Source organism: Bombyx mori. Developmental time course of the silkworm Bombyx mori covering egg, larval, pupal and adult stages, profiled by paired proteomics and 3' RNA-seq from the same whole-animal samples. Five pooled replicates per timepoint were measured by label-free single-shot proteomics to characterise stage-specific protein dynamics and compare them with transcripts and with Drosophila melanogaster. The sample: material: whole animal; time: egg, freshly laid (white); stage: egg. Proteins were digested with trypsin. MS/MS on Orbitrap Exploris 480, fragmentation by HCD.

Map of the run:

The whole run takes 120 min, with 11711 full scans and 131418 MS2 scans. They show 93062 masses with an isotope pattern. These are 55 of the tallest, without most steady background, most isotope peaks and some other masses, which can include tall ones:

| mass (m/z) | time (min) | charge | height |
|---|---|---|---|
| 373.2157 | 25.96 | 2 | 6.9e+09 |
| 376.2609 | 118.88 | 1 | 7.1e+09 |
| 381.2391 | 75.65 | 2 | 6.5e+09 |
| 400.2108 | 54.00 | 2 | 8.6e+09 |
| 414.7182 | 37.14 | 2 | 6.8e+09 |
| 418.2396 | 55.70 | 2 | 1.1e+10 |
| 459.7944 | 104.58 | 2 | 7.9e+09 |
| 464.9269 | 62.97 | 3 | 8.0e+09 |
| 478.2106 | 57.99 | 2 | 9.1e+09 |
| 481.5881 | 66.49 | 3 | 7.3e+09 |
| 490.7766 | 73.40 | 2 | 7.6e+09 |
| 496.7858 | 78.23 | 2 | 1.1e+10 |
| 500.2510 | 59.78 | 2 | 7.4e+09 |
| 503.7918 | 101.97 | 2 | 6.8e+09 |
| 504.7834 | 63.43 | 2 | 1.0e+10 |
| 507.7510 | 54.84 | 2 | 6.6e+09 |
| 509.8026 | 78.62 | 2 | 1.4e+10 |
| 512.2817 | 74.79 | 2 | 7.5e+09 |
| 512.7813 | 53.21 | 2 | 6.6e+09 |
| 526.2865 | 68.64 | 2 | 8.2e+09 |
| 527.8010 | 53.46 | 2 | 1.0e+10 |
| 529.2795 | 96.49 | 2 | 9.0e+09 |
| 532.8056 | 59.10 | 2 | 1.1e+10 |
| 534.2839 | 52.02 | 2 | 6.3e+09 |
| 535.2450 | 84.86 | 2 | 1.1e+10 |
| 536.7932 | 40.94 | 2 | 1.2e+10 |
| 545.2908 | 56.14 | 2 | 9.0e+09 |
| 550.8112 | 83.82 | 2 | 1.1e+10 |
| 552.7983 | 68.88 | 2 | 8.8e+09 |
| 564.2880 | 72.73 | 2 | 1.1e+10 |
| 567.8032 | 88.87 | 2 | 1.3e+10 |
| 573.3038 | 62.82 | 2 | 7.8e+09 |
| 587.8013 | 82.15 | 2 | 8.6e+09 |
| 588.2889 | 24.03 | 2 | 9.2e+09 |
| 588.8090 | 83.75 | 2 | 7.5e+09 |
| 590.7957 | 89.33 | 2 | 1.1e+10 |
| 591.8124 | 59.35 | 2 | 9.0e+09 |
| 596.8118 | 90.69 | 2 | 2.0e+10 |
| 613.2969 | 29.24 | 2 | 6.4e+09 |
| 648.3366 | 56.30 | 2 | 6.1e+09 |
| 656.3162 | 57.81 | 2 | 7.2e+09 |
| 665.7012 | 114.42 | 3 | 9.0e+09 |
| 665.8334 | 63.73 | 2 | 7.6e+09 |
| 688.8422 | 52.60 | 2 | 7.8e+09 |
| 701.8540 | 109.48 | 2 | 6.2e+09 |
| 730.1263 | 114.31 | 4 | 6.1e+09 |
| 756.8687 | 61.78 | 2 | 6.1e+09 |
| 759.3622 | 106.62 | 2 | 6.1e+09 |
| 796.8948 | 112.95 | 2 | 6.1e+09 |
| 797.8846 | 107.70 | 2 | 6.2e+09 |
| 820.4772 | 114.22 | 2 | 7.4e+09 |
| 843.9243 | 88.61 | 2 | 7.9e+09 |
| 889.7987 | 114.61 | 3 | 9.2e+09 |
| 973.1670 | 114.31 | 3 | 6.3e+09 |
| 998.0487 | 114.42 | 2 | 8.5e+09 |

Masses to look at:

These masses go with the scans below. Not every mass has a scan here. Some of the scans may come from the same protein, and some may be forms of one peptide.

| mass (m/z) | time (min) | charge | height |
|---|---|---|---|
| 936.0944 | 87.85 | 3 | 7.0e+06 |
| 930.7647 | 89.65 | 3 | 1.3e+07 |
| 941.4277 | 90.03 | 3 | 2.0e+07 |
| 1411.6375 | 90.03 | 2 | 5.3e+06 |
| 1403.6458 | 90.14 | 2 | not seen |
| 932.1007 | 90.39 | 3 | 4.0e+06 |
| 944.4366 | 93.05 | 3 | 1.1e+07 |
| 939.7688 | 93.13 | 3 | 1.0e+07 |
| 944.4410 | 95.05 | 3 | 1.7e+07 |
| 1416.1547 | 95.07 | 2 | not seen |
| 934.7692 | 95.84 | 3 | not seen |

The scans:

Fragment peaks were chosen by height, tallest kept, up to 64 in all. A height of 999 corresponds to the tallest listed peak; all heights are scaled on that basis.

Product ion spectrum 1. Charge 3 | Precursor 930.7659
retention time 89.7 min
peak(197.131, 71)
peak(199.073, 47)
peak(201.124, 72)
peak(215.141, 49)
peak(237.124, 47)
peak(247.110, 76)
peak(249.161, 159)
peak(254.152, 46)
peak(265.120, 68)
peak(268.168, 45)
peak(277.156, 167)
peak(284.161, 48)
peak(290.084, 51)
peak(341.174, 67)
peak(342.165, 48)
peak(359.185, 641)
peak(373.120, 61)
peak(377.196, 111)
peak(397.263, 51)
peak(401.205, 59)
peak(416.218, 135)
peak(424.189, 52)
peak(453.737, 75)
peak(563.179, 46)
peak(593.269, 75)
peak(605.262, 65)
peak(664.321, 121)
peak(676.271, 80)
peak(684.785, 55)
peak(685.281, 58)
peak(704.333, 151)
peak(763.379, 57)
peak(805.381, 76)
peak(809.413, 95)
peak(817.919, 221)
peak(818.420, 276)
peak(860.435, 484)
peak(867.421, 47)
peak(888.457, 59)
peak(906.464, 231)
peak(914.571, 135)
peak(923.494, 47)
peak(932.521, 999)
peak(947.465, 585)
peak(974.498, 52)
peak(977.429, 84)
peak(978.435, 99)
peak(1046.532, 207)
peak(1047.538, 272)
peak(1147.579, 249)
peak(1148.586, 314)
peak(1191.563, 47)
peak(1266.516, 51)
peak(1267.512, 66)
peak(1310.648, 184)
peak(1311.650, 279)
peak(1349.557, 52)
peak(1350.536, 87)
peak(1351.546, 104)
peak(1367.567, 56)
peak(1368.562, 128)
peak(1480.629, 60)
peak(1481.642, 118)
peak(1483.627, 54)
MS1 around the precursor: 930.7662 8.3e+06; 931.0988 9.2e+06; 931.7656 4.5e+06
Assignments: y2 +W[Oxidation]R 377.196, y4 +SE 593.269, y6 +VA 763.379, y7 +P 860.435, y8 +S 947.465, y9 +V 1046.532, y10 +T 1147.579, y11 +Y 1310.648, b5 605.262, b6 +V 704.333, b7 +T 805.381, b9 +GD 977.429, b11 +C[Carbamidomethyl]E 1266.516, b12 +T 1367.567, b13 +L 1480.629, y2-H2O 359.185, y14-H2O(2+) 818.420, b12-H2O 1349.557, b12-NH3 1350.536, internal PVA 268.168, internal VSP 284.161, b9 M+1 978.435, y9 M+1 1047.538, y10 M+1 1148.586, b11 M+1 1267.512, y11 M+1 1311.650, b12-NH3 M+1 1351.546
Candidates, best first:
1. KMETDVTGDC[Carbamidomethyl]ETLYTVSPVASEW[Oxidation]R, leaning, 75%

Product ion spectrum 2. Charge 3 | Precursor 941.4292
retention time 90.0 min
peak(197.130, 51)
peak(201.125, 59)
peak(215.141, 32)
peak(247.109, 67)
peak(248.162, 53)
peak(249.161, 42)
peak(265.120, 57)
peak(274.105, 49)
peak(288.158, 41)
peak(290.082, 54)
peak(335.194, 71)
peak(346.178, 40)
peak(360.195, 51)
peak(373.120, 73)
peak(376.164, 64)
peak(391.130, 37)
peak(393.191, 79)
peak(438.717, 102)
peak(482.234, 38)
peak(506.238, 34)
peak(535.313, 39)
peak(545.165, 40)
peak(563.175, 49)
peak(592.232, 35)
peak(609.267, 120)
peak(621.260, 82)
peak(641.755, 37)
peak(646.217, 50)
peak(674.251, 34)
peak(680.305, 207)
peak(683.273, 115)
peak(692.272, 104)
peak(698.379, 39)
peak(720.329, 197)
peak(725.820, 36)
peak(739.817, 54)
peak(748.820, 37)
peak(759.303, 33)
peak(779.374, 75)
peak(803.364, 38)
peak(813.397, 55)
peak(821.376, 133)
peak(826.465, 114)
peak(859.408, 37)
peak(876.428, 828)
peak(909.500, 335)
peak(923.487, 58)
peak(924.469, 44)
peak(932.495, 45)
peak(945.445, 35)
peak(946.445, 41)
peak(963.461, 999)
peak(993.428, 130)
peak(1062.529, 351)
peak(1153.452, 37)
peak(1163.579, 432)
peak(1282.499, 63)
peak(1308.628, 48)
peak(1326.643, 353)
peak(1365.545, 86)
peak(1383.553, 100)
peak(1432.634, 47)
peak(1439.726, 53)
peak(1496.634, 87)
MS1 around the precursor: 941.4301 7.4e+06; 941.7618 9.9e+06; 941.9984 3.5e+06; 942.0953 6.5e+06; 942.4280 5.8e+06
Assignments: y2 +W[Dioxidation]R 393.191, y4 +SE 609.267, y5 +A 680.305, y6 +V 779.374, y7 +P 876.428, y7(2+) 438.717, y8 +S 963.461, y8(2+) 482.234, y9 +V 1062.529, y10 +T 1163.579, y11 +Y 1326.643, y12 +L 1439.726, b5 621.260, b6 +V 720.329, b7 +T 821.376, b9 +GD 993.428, b10 +C[Carbamidomethyl] 1153.452, b11 +E 1282.499, b11(2+) 641.755, b12 +T 1383.553, b12(2+) 692.272, b13 +L 1496.634, b13(2+) 748.820, y2-NH3 376.164, y7-NH3 859.408, y8-H2O 945.445, y11-H2O 1308.628, b7-H2O 803.364, b12-H2O 1365.545, b12-H2O(2+) 683.273, b13-CH4SO 1432.634, b13-H2O(2+) 739.817, internal PV 197.130, internal VT 201.125, internal TL 215.141, internal YT-H2O 247.109, internal YT 265.120, internal TGD 274.105, internal TVS 288.158, internal C[Carbamidomethyl]E 290.082, internal C[Carbamidomethyl]ET-H2O 373.120, internal C[Carbamidomethyl]ET 391.130, y8-H2O M+1 946.445
Candidates, best first:
1. KM[Oxidation]ETDVTGDC[Carbamidomethyl]ETLYTVSPVASEW[Dioxidation]R, fairly confident, 90%

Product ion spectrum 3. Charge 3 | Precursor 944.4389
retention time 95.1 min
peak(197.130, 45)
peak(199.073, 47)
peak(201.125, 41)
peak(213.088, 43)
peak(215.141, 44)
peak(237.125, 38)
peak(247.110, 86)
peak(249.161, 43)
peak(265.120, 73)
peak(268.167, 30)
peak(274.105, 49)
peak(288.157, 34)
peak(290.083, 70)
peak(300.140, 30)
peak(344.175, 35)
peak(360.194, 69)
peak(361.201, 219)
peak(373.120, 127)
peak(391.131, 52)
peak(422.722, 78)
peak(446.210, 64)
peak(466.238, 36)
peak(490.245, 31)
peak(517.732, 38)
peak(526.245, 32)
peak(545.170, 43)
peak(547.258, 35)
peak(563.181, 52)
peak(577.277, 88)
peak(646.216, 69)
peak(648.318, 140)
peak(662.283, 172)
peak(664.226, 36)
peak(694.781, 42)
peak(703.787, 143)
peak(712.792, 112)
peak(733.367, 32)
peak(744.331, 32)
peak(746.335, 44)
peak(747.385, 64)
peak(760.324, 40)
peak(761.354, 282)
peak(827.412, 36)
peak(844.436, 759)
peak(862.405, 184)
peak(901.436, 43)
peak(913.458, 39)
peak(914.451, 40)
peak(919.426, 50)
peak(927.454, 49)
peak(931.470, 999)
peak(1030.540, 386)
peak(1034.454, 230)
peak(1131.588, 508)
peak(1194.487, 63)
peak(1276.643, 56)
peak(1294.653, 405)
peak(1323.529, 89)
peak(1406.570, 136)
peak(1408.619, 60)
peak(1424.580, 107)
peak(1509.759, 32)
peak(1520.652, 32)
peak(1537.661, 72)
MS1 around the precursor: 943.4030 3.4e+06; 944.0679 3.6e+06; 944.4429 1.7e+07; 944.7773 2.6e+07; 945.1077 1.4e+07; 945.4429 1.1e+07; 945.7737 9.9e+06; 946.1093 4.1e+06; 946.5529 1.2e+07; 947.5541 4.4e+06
Assignments: y2 +WR 361.201, y3 +E 490.245, y4 +S 577.277, y5 +A 648.318, y6 +V 747.385, y7 +P 844.436, y7(2+) 422.722, y8 +S 931.470, y8(2+) 466.238, y9 +V 1030.540, y10 +T 1131.588, y11 +Y 1294.653, b3 +K[Carbamidomethyl]ME 446.210, b4 +T 547.258, b5 +D 662.283, b6 +V 761.354, b7 +T 862.405, b8 +G 919.426, b9 +D 1034.454, b9(2+) 517.732, b10 +C[Carbamidomethyl] 1194.487, b11 +E 1323.529, b12 +T 1424.580, b12(2+) 712.792, b13 +L 1537.661, y2-NH3 344.175, y7-NH3 827.412, y8-H2O 913.458, y8-NH3 914.451, y11-H2O 1276.643, b2-NH3 300.140, b6-NH3 744.331, b12-H2O 1406.570, b12-H2O(2+) 703.787, b13-H2O(2+) 760.324, internal PV 197.130, internal VT 201.125, internal TL 215.141, internal YT-CO 237.125, internal YT-H2O 247.110, internal YT 265.120, internal PVA 268.167, internal TGD 274.105, internal TVS 288.157, internal C[Carbamidomethyl]E 290.083, internal C[Carbamidomethyl]ET-H2O 373.120, internal C[Carbamidomethyl]ET 391.131
Candidates, best first:
1. K[Carbamidomethyl]METDVTGDC[Carbamidomethyl]ETLYTVSPVASEWR, tentative, 55%
2. [Carbamidomethyl]-KMETDVTGDC[Carbamidomethyl]ETLYTVSPVASEWR, doubtful, 10%
3. KM[Carbamidomethyl]ETDVTGDC[Carbamidomethyl]ETLYTVSPVASEWR, doubtful, 5%

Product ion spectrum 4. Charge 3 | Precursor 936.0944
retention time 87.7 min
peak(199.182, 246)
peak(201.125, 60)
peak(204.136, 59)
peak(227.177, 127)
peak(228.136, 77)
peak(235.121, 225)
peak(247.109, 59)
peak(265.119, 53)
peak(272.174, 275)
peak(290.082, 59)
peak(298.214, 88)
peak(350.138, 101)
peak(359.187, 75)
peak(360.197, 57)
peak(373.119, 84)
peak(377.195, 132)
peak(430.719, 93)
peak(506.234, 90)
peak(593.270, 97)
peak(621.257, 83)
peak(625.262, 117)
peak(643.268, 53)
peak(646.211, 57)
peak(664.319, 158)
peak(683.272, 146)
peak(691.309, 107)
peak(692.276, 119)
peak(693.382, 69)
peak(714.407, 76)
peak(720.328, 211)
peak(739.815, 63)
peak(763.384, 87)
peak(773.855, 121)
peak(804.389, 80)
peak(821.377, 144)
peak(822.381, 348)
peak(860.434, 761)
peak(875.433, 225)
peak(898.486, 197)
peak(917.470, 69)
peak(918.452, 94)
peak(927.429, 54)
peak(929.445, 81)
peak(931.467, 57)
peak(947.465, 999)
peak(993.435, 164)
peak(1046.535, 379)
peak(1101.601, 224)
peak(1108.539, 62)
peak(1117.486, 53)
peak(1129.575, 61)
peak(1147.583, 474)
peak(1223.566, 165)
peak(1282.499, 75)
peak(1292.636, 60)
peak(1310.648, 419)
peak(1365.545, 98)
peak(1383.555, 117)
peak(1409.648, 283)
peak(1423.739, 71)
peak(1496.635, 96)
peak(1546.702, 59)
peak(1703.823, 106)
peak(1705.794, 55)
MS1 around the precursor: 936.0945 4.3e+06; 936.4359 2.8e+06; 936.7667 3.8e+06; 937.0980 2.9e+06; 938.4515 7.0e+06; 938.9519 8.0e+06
Relative to scan 2, this peptide measures about 16.00 Da lighter. The peaks in common include that scan's b5, b6, b7, b9, b11, b12, b12(2+) and b13. Moved by the same mass, divided by the ion's charge: scan 2's y2 to 377.195, y4 to 593.270, y6 to 763.384, y7 to 860.434, y7(2+) to 430.719.
Assignments: y2 +W[Oxidation]R 377.195, y4 +SE 593.270, y5 +A 664.319, y6 +V 763.384, y7 +P 860.434, y7(2+) 430.719, y8 +S 947.465, y9 +V 1046.535, y10 +T 1147.583, y11 +Y 1310.648, y12 +L 1423.739, b4 506.234, b5 +D 621.257, b6 +V 720.328, b7 +T 821.377, b9 +GD 993.435, b11 +C[Carbamidomethyl]E 1282.499, b12 +T 1383.555, b12(2+) 692.276, b13 +L 1496.635, y2-H2O 359.187, y8-H2O 929.445, y10-H2O 1129.575, y11-H2O 1292.636, b12-H2O 1365.545, b12-H2O(2+) 683.272, b13-H2O(2+) 739.815, internal VT 201.125, internal YT-H2O 247.109, internal YT 265.119, internal C[Carbamidomethyl]E 290.082
Candidates, best first:
1. KM[Oxidation]ETDVTGDC[Carbamidomethyl]ETLYTVSPVASEW[Oxidation]R, leaning, 75%

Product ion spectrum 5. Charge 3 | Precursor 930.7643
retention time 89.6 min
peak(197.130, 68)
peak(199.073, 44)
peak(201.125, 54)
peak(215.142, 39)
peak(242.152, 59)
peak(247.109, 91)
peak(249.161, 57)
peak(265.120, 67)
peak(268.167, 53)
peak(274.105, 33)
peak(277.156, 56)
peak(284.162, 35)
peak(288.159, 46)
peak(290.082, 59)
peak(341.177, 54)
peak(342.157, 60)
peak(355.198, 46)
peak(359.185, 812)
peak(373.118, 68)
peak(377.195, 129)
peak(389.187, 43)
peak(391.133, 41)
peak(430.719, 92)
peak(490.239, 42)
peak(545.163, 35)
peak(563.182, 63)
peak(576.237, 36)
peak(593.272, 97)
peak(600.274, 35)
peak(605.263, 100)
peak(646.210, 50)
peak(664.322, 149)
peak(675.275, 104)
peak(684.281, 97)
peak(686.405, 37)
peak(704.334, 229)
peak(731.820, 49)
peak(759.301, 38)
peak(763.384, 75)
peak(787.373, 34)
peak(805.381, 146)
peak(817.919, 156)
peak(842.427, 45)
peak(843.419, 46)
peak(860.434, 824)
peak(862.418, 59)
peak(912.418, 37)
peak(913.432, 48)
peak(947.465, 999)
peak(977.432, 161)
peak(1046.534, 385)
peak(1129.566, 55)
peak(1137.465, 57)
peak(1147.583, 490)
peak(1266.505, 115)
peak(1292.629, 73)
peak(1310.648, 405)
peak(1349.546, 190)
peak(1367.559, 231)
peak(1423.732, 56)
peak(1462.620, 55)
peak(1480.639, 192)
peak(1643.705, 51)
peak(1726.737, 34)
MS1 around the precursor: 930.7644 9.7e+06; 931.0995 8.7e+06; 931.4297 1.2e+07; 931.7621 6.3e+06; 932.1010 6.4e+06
Assignments: y2 +W[Oxidation]R 377.195, y4 +SE 593.272, y6 +VA 763.384, y7 +P 860.434, y7(2+) 430.719, y8 +S 947.465, y9 +V 1046.534, y10 +T 1147.583, y11 +Y 1310.648, y12 +L 1423.732, b3 +KME 389.187, b4 +T 490.239, b5 +D 605.263, b6 +V 704.334, b7 +T 805.381, b9 +GD 977.432, b10 +C[Carbamidomethyl] 1137.465, b11 +E 1266.505, b12 +T 1367.559, b12(2+) 684.281, b13 +L 1480.639, b14 +Y 1643.705, y2-H2O 359.185, y7-H2O 842.427, y10-H2O 1129.566, y11-H2O 1292.629, b7-H2O 787.373, b12-H2O 1349.546, b12-H2O(2+) 675.275, b13-H2O 1462.620, b13-H2O(2+) 731.820, b15-H2O 1726.737, internal PV 197.130, internal VT 201.125, internal TL 215.142, internal YT-H2O 247.109, internal LY-CO 249.161, internal YT 265.120, internal PVA 268.167, internal TGD 274.105, internal LY 277.156, internal VSP 284.162, internal TVS 288.159, internal C[Carbamidomethyl]E 290.082, internal SPVA 355.198, internal C[Carbamidomethyl]ET-H2O 373.118, internal C[Carbamidomethyl]ET 391.133
Candidates, best first:
1. KMETDVTGDC[Carbamidomethyl]ETLYTVSPVASEW[Oxidation]R, leaning, 75%

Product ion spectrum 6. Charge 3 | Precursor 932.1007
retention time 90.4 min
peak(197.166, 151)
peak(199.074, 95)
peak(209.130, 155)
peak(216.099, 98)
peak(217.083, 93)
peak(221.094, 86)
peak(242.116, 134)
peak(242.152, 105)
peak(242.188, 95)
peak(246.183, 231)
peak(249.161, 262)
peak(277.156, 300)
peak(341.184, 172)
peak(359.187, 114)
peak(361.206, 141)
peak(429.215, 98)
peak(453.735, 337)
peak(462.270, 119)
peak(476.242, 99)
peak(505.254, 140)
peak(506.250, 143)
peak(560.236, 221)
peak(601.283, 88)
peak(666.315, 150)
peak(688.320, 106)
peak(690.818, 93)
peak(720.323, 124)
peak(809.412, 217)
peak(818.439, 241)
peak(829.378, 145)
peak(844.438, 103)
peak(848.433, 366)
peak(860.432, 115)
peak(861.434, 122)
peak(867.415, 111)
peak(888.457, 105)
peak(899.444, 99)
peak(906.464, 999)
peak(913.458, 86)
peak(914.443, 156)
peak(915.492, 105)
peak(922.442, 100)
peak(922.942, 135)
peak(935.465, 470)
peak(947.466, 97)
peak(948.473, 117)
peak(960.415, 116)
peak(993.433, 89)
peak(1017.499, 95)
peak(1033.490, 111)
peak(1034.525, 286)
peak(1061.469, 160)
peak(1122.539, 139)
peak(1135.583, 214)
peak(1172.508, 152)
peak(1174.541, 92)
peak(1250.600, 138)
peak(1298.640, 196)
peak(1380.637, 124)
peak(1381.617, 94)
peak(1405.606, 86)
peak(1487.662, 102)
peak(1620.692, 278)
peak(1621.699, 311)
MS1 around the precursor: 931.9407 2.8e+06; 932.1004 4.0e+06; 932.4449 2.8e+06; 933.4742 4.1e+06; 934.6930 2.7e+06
Assignments: -
Candidates, best first: unknown

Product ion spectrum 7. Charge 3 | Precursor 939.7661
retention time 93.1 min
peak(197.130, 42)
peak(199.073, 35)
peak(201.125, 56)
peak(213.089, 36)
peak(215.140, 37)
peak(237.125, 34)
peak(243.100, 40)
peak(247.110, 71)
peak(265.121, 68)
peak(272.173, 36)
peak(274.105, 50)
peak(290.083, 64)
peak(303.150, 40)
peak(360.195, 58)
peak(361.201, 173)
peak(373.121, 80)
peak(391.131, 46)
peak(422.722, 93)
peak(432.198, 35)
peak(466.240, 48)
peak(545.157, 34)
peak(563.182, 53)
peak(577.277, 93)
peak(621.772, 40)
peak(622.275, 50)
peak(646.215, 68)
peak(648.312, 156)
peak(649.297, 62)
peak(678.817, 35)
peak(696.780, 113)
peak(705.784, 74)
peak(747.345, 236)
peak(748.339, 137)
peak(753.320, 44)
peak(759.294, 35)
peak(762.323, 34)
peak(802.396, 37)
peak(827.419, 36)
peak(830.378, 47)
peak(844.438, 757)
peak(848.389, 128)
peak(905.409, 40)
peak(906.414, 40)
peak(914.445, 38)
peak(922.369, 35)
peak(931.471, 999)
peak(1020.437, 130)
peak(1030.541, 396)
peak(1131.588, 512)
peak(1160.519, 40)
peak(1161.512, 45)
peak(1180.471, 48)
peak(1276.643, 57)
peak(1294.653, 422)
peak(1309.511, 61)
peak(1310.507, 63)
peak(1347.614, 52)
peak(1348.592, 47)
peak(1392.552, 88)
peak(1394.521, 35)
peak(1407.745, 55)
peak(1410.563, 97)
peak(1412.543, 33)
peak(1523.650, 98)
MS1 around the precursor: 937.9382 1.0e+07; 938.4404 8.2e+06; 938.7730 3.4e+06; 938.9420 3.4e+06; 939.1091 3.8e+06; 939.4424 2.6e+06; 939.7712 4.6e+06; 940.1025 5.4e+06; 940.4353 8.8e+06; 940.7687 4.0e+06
Assignments: y2 +WR 361.201, y4 +SE 577.277, y5 +A 648.312, y7 +PV 844.438, y7(2+) 422.722, y8 +S 931.471, y8(2+) 466.240, y9 +V 1030.541, y10 +T 1131.588, y11 +Y 1294.653, y12 +L 1407.745, b2 +[Carbamyl]-KM 303.150, b3 +E 432.198, b6 +TDV 747.345, b7 +T 848.389, b8 +G 905.409, b9 +D 1020.437, b10 +C[Carbamidomethyl] 1180.471, b11 +E 1309.511, b12 +T 1410.563, b12(2+) 705.784, b13 +L 1523.650, b13(2+) 762.323, y7-NH3 827.419, y8-NH3 914.445, y11-H2O 1276.643, b7-H2O 830.378, b12-H2O 1392.552, b12-H2O(2+) 696.780, b13-H2O(2+) 753.320, internal PV 197.130, internal VT 201.125, internal TL 215.140, internal YT-CO 237.125, internal YT-H2O 247.110, internal YT 265.121, internal TGD 274.105, internal C[Carbamidomethyl]E 290.083, internal C[Carbamidomethyl]ET-H2O 373.121, internal C[Carbamidomethyl]ET 391.131, b8 M+1 906.414, b11 M+1 1310.507
Candidates, best first:
1. [Carbamyl]-KMETDVTGDC[Carbamidomethyl]ETLYTVSPVASEWR, leaning, 65%

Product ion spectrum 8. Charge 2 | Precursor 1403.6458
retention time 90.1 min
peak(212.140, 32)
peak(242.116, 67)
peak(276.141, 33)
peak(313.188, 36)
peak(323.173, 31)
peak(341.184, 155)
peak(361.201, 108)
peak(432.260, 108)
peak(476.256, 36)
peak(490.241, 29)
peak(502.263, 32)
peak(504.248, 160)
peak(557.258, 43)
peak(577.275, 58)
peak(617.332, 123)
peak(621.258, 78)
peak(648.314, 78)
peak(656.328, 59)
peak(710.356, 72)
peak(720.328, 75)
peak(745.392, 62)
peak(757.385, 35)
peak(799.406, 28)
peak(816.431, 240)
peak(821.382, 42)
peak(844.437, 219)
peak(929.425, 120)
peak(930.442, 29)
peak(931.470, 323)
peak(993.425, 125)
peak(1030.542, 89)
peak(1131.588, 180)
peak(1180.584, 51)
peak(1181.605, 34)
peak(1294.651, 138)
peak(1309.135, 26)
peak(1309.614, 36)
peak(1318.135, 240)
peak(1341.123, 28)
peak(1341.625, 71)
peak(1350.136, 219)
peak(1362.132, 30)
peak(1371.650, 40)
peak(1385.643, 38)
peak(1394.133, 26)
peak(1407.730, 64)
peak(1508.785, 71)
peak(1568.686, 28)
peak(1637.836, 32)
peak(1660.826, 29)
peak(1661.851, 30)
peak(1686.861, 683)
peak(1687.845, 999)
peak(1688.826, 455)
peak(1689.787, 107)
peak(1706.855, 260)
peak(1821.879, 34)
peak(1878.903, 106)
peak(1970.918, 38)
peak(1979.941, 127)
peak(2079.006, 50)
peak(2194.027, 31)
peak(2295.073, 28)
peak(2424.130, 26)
Assignments: -
Candidates, best first: no reliable match

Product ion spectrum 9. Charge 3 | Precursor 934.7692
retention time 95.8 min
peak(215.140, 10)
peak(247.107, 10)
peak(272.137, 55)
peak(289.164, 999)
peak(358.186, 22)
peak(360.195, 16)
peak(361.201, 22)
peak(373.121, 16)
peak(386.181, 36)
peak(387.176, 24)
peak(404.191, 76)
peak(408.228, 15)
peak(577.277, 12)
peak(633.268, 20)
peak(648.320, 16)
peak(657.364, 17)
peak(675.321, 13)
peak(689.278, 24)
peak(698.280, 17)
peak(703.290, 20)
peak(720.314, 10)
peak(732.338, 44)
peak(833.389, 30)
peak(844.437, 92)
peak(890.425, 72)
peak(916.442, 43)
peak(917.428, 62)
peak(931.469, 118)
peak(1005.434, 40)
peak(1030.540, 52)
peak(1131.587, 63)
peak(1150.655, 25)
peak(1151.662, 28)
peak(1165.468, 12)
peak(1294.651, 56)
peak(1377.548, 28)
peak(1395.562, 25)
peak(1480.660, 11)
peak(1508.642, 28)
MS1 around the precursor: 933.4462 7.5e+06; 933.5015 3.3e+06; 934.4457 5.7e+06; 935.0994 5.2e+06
Assignments: y2 +WR 361.201, y4 +SE 577.277, y5 +A 648.320, y7 +PV 844.437, y8 +S 931.469, y9 +V 1030.540, y10 +T 1131.587, y11 +Y 1294.651, b9 1005.434, b10 +C[Carbamidomethyl] 1165.468, b12 +ET 1395.562, b12(2+) 698.280, b13 +L 1508.642, y15-H2O(2+) 890.425, b12-H2O 1377.548, b12-H2O(2+) 689.278
Candidates, best first:
1. [Formyl]-KMETDVTGDC[Carbamidomethyl]ETLYTVSPVASEWR, doubtful, 25%
2. KMET[Formyl]DVTGDC[Carbamidomethyl]ETLYTVSPVASEWR, doubtful, 5%

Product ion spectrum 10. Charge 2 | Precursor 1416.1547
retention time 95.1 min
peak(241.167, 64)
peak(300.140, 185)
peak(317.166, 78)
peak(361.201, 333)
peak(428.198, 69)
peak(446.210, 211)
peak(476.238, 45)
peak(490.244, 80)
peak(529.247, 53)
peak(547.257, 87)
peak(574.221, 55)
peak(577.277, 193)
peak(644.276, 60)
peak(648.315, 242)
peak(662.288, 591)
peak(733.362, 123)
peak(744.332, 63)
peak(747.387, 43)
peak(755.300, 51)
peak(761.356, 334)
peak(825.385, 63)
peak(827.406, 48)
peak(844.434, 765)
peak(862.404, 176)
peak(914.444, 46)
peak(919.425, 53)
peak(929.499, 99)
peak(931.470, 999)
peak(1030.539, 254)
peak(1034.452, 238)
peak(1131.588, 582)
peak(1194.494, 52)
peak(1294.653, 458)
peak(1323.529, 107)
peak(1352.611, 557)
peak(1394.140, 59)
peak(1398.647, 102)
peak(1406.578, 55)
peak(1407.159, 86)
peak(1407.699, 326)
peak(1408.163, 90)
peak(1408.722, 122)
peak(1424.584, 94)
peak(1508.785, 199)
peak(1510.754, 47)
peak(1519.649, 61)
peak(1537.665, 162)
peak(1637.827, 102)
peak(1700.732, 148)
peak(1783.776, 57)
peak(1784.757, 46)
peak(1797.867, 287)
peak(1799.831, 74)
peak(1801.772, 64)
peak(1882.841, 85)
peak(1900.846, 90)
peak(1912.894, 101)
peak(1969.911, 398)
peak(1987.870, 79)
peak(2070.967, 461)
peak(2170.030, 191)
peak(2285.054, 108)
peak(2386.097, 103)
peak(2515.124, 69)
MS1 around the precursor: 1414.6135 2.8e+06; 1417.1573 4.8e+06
Assignments: y2 +WR 361.201, y3 +E 490.244, y4 +S 577.277, y5 +A 648.315, y6 +V 747.387, y7 +P 844.434, y8 +S 931.470, y9 +V 1030.539, y10 +T 1131.588, y11 +Y 1294.653, y13 +TL 1508.785, y14 +E 1637.827, y15 +C[Carbamidomethyl] 1797.867, y16 +D 1912.894, y17 +G 1969.911, y18 +T 2070.967, y19 +V 2170.030, y20 +D 2285.054, y21 +T 2386.097, b2 +[Carbamidomethyl]-KM 317.166, b3 +E 446.210, b4 +T 547.257, b5 +D 662.288, b6 +V 761.356, b7 +T 862.404, b8 +G 919.425, b9 +D 1034.452, b10 +C[Carbamidomethyl] 1194.494, b11 +E 1323.529, b12 +T 1424.584, b13 +L 1537.665, b14 +Y 1700.732, b15 +T 1801.772, b16 +V 1900.846, b17 +S 1987.870, y7-NH3 827.406, y8-NH3 914.444, b2-NH3 300.140, b3-H2O 428.198, b4-H2O 529.247, b5-H2O 644.276, b6-NH3 744.332, b12-H2O 1406.578, b13-H2O 1519.649, b15-H2O 1783.776, b15-NH3 1784.757, b16-H2O 1882.841, a6 733.362, precursor-H2O(2+) 1407.159
Candidates, best first:
1. [Carbamidomethyl]-KMETDVTGDC[Carbamidomethyl]ETLYTVSPVASEWR, tentative, 45%
2. K[Carbamidomethyl]METDVTGDC[Carbamidomethyl]ETLYTVSPVASEWR, doubtful, 25%

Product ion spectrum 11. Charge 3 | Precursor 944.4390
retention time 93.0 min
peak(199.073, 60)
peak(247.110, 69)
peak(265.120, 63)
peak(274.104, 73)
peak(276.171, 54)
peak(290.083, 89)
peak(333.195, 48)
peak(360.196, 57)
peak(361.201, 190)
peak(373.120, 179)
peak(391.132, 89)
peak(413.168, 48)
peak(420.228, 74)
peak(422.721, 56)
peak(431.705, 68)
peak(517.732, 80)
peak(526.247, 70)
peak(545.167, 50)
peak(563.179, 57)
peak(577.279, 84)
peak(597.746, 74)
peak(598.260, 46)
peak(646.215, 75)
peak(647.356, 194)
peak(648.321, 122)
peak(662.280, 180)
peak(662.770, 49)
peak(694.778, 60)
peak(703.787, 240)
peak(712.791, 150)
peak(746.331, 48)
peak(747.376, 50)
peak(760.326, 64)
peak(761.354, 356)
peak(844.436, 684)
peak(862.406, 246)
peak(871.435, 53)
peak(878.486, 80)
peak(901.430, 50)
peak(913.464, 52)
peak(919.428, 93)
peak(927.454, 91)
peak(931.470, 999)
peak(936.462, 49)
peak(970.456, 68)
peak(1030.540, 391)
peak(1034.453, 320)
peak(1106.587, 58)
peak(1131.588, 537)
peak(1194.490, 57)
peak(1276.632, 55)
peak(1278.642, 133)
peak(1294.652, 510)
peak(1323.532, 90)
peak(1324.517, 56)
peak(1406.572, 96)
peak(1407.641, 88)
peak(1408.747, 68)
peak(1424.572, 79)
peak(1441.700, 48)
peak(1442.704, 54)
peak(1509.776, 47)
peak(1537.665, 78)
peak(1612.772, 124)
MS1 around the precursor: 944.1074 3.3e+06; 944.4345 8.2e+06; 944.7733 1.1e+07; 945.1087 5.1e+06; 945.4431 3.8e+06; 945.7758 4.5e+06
Assignments: y2 +WR 361.201, y4 +SE 577.279, y5 +A 648.321, y6 +V 747.376, y7 +P 844.436, y7(2+) 422.721, y8 +S 931.470, y9 +V 1030.540, y10 +T 1131.588, y11 +Y 1294.652, b5 662.280, b6 +V 761.354, b7 +T 862.406, b7(2+) 431.705, b8 +G 919.428, b9 +D 1034.453, b9(2+) 517.732, b10 +C[Carbamidomethyl] 1194.490, b10(2+) 597.746, b11 +E 1323.532, b12 +T 1424.572, b12(2+) 712.791, b13 +L 1537.665, y8-H2O 913.464, y11-H2O 1276.632, b12-H2O 1406.572, b12-H2O(2+) 703.787, b13-H2O(2+) 760.326, internal YT-H2O 247.110, internal YT 265.120, internal TGD 274.104, internal C[Carbamidomethyl]E 290.083, internal C[Carbamidomethyl]ET-H2O 373.120, internal C[Carbamidomethyl]ET 391.132
Candidates, best first:
1. K[Carbamidomethyl]METDVTGDC[Carbamidomethyl]ETLYTVSPVASEWR, tentative, 55%
2. KMETD[Carbamidomethyl]VTGDC[Carbamidomethyl]ETLYTVSPVASEWR, doubtful, 5%
3. KM[Carbamidomethyl]ETDVTGDC[Carbamidomethyl]ETLYTVSPVASEWR, doubtful, 5%

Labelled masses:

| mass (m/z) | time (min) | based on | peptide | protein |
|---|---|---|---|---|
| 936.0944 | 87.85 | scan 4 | KM[Oxidation]ETDVTGDC[Carbamidomethyl]ETLYTVSPVASEW[Oxidation]R (uncertain) | VG, if the peptide is right |
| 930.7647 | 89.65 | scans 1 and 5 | KMETDVTGDC[Carbamidomethyl]ETLYTVSPVASEW[Oxidation]R (uncertain) | VG, if the peptide is right |
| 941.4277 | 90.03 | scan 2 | KM[Oxidation]ETDVTGDC[Carbamidomethyl]ETLYTVSPVASEW[Dioxidation]R | VG |
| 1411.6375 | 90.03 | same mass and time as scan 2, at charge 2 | KM[Oxidation]ETDVTGDC[Carbamidomethyl]ETLYTVSPVASEW[Dioxidation]R | VG |
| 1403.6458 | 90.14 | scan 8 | unknown | - |
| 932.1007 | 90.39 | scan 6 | unknown | - |
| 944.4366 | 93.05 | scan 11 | K[Carbamidomethyl]METDVTGDC[Carbamidomethyl]ETLYTVSPVASEWR (uncertain) | VG, if the peptide is right |
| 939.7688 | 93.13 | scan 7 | [Carbamyl]-KMETDVTGDC[Carbamidomethyl]ETLYTVSPVASEWR (uncertain) | VG, if the peptide is right |
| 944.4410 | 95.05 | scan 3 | K[Carbamidomethyl]METDVTGDC[Carbamidomethyl]ETLYTVSPVASEWR (uncertain) | VG, if the peptide is right |
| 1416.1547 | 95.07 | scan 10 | [Carbamidomethyl]-KMETDVTGDC[Carbamidomethyl]ETLYTVSPVASEWR (only a guess) | VG, if the peptide is right |
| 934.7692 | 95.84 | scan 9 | [Formyl]-KMETDVTGDC[Carbamidomethyl]ETLYTVSPVASEWR (only a guess) | VG, if the peptide is right |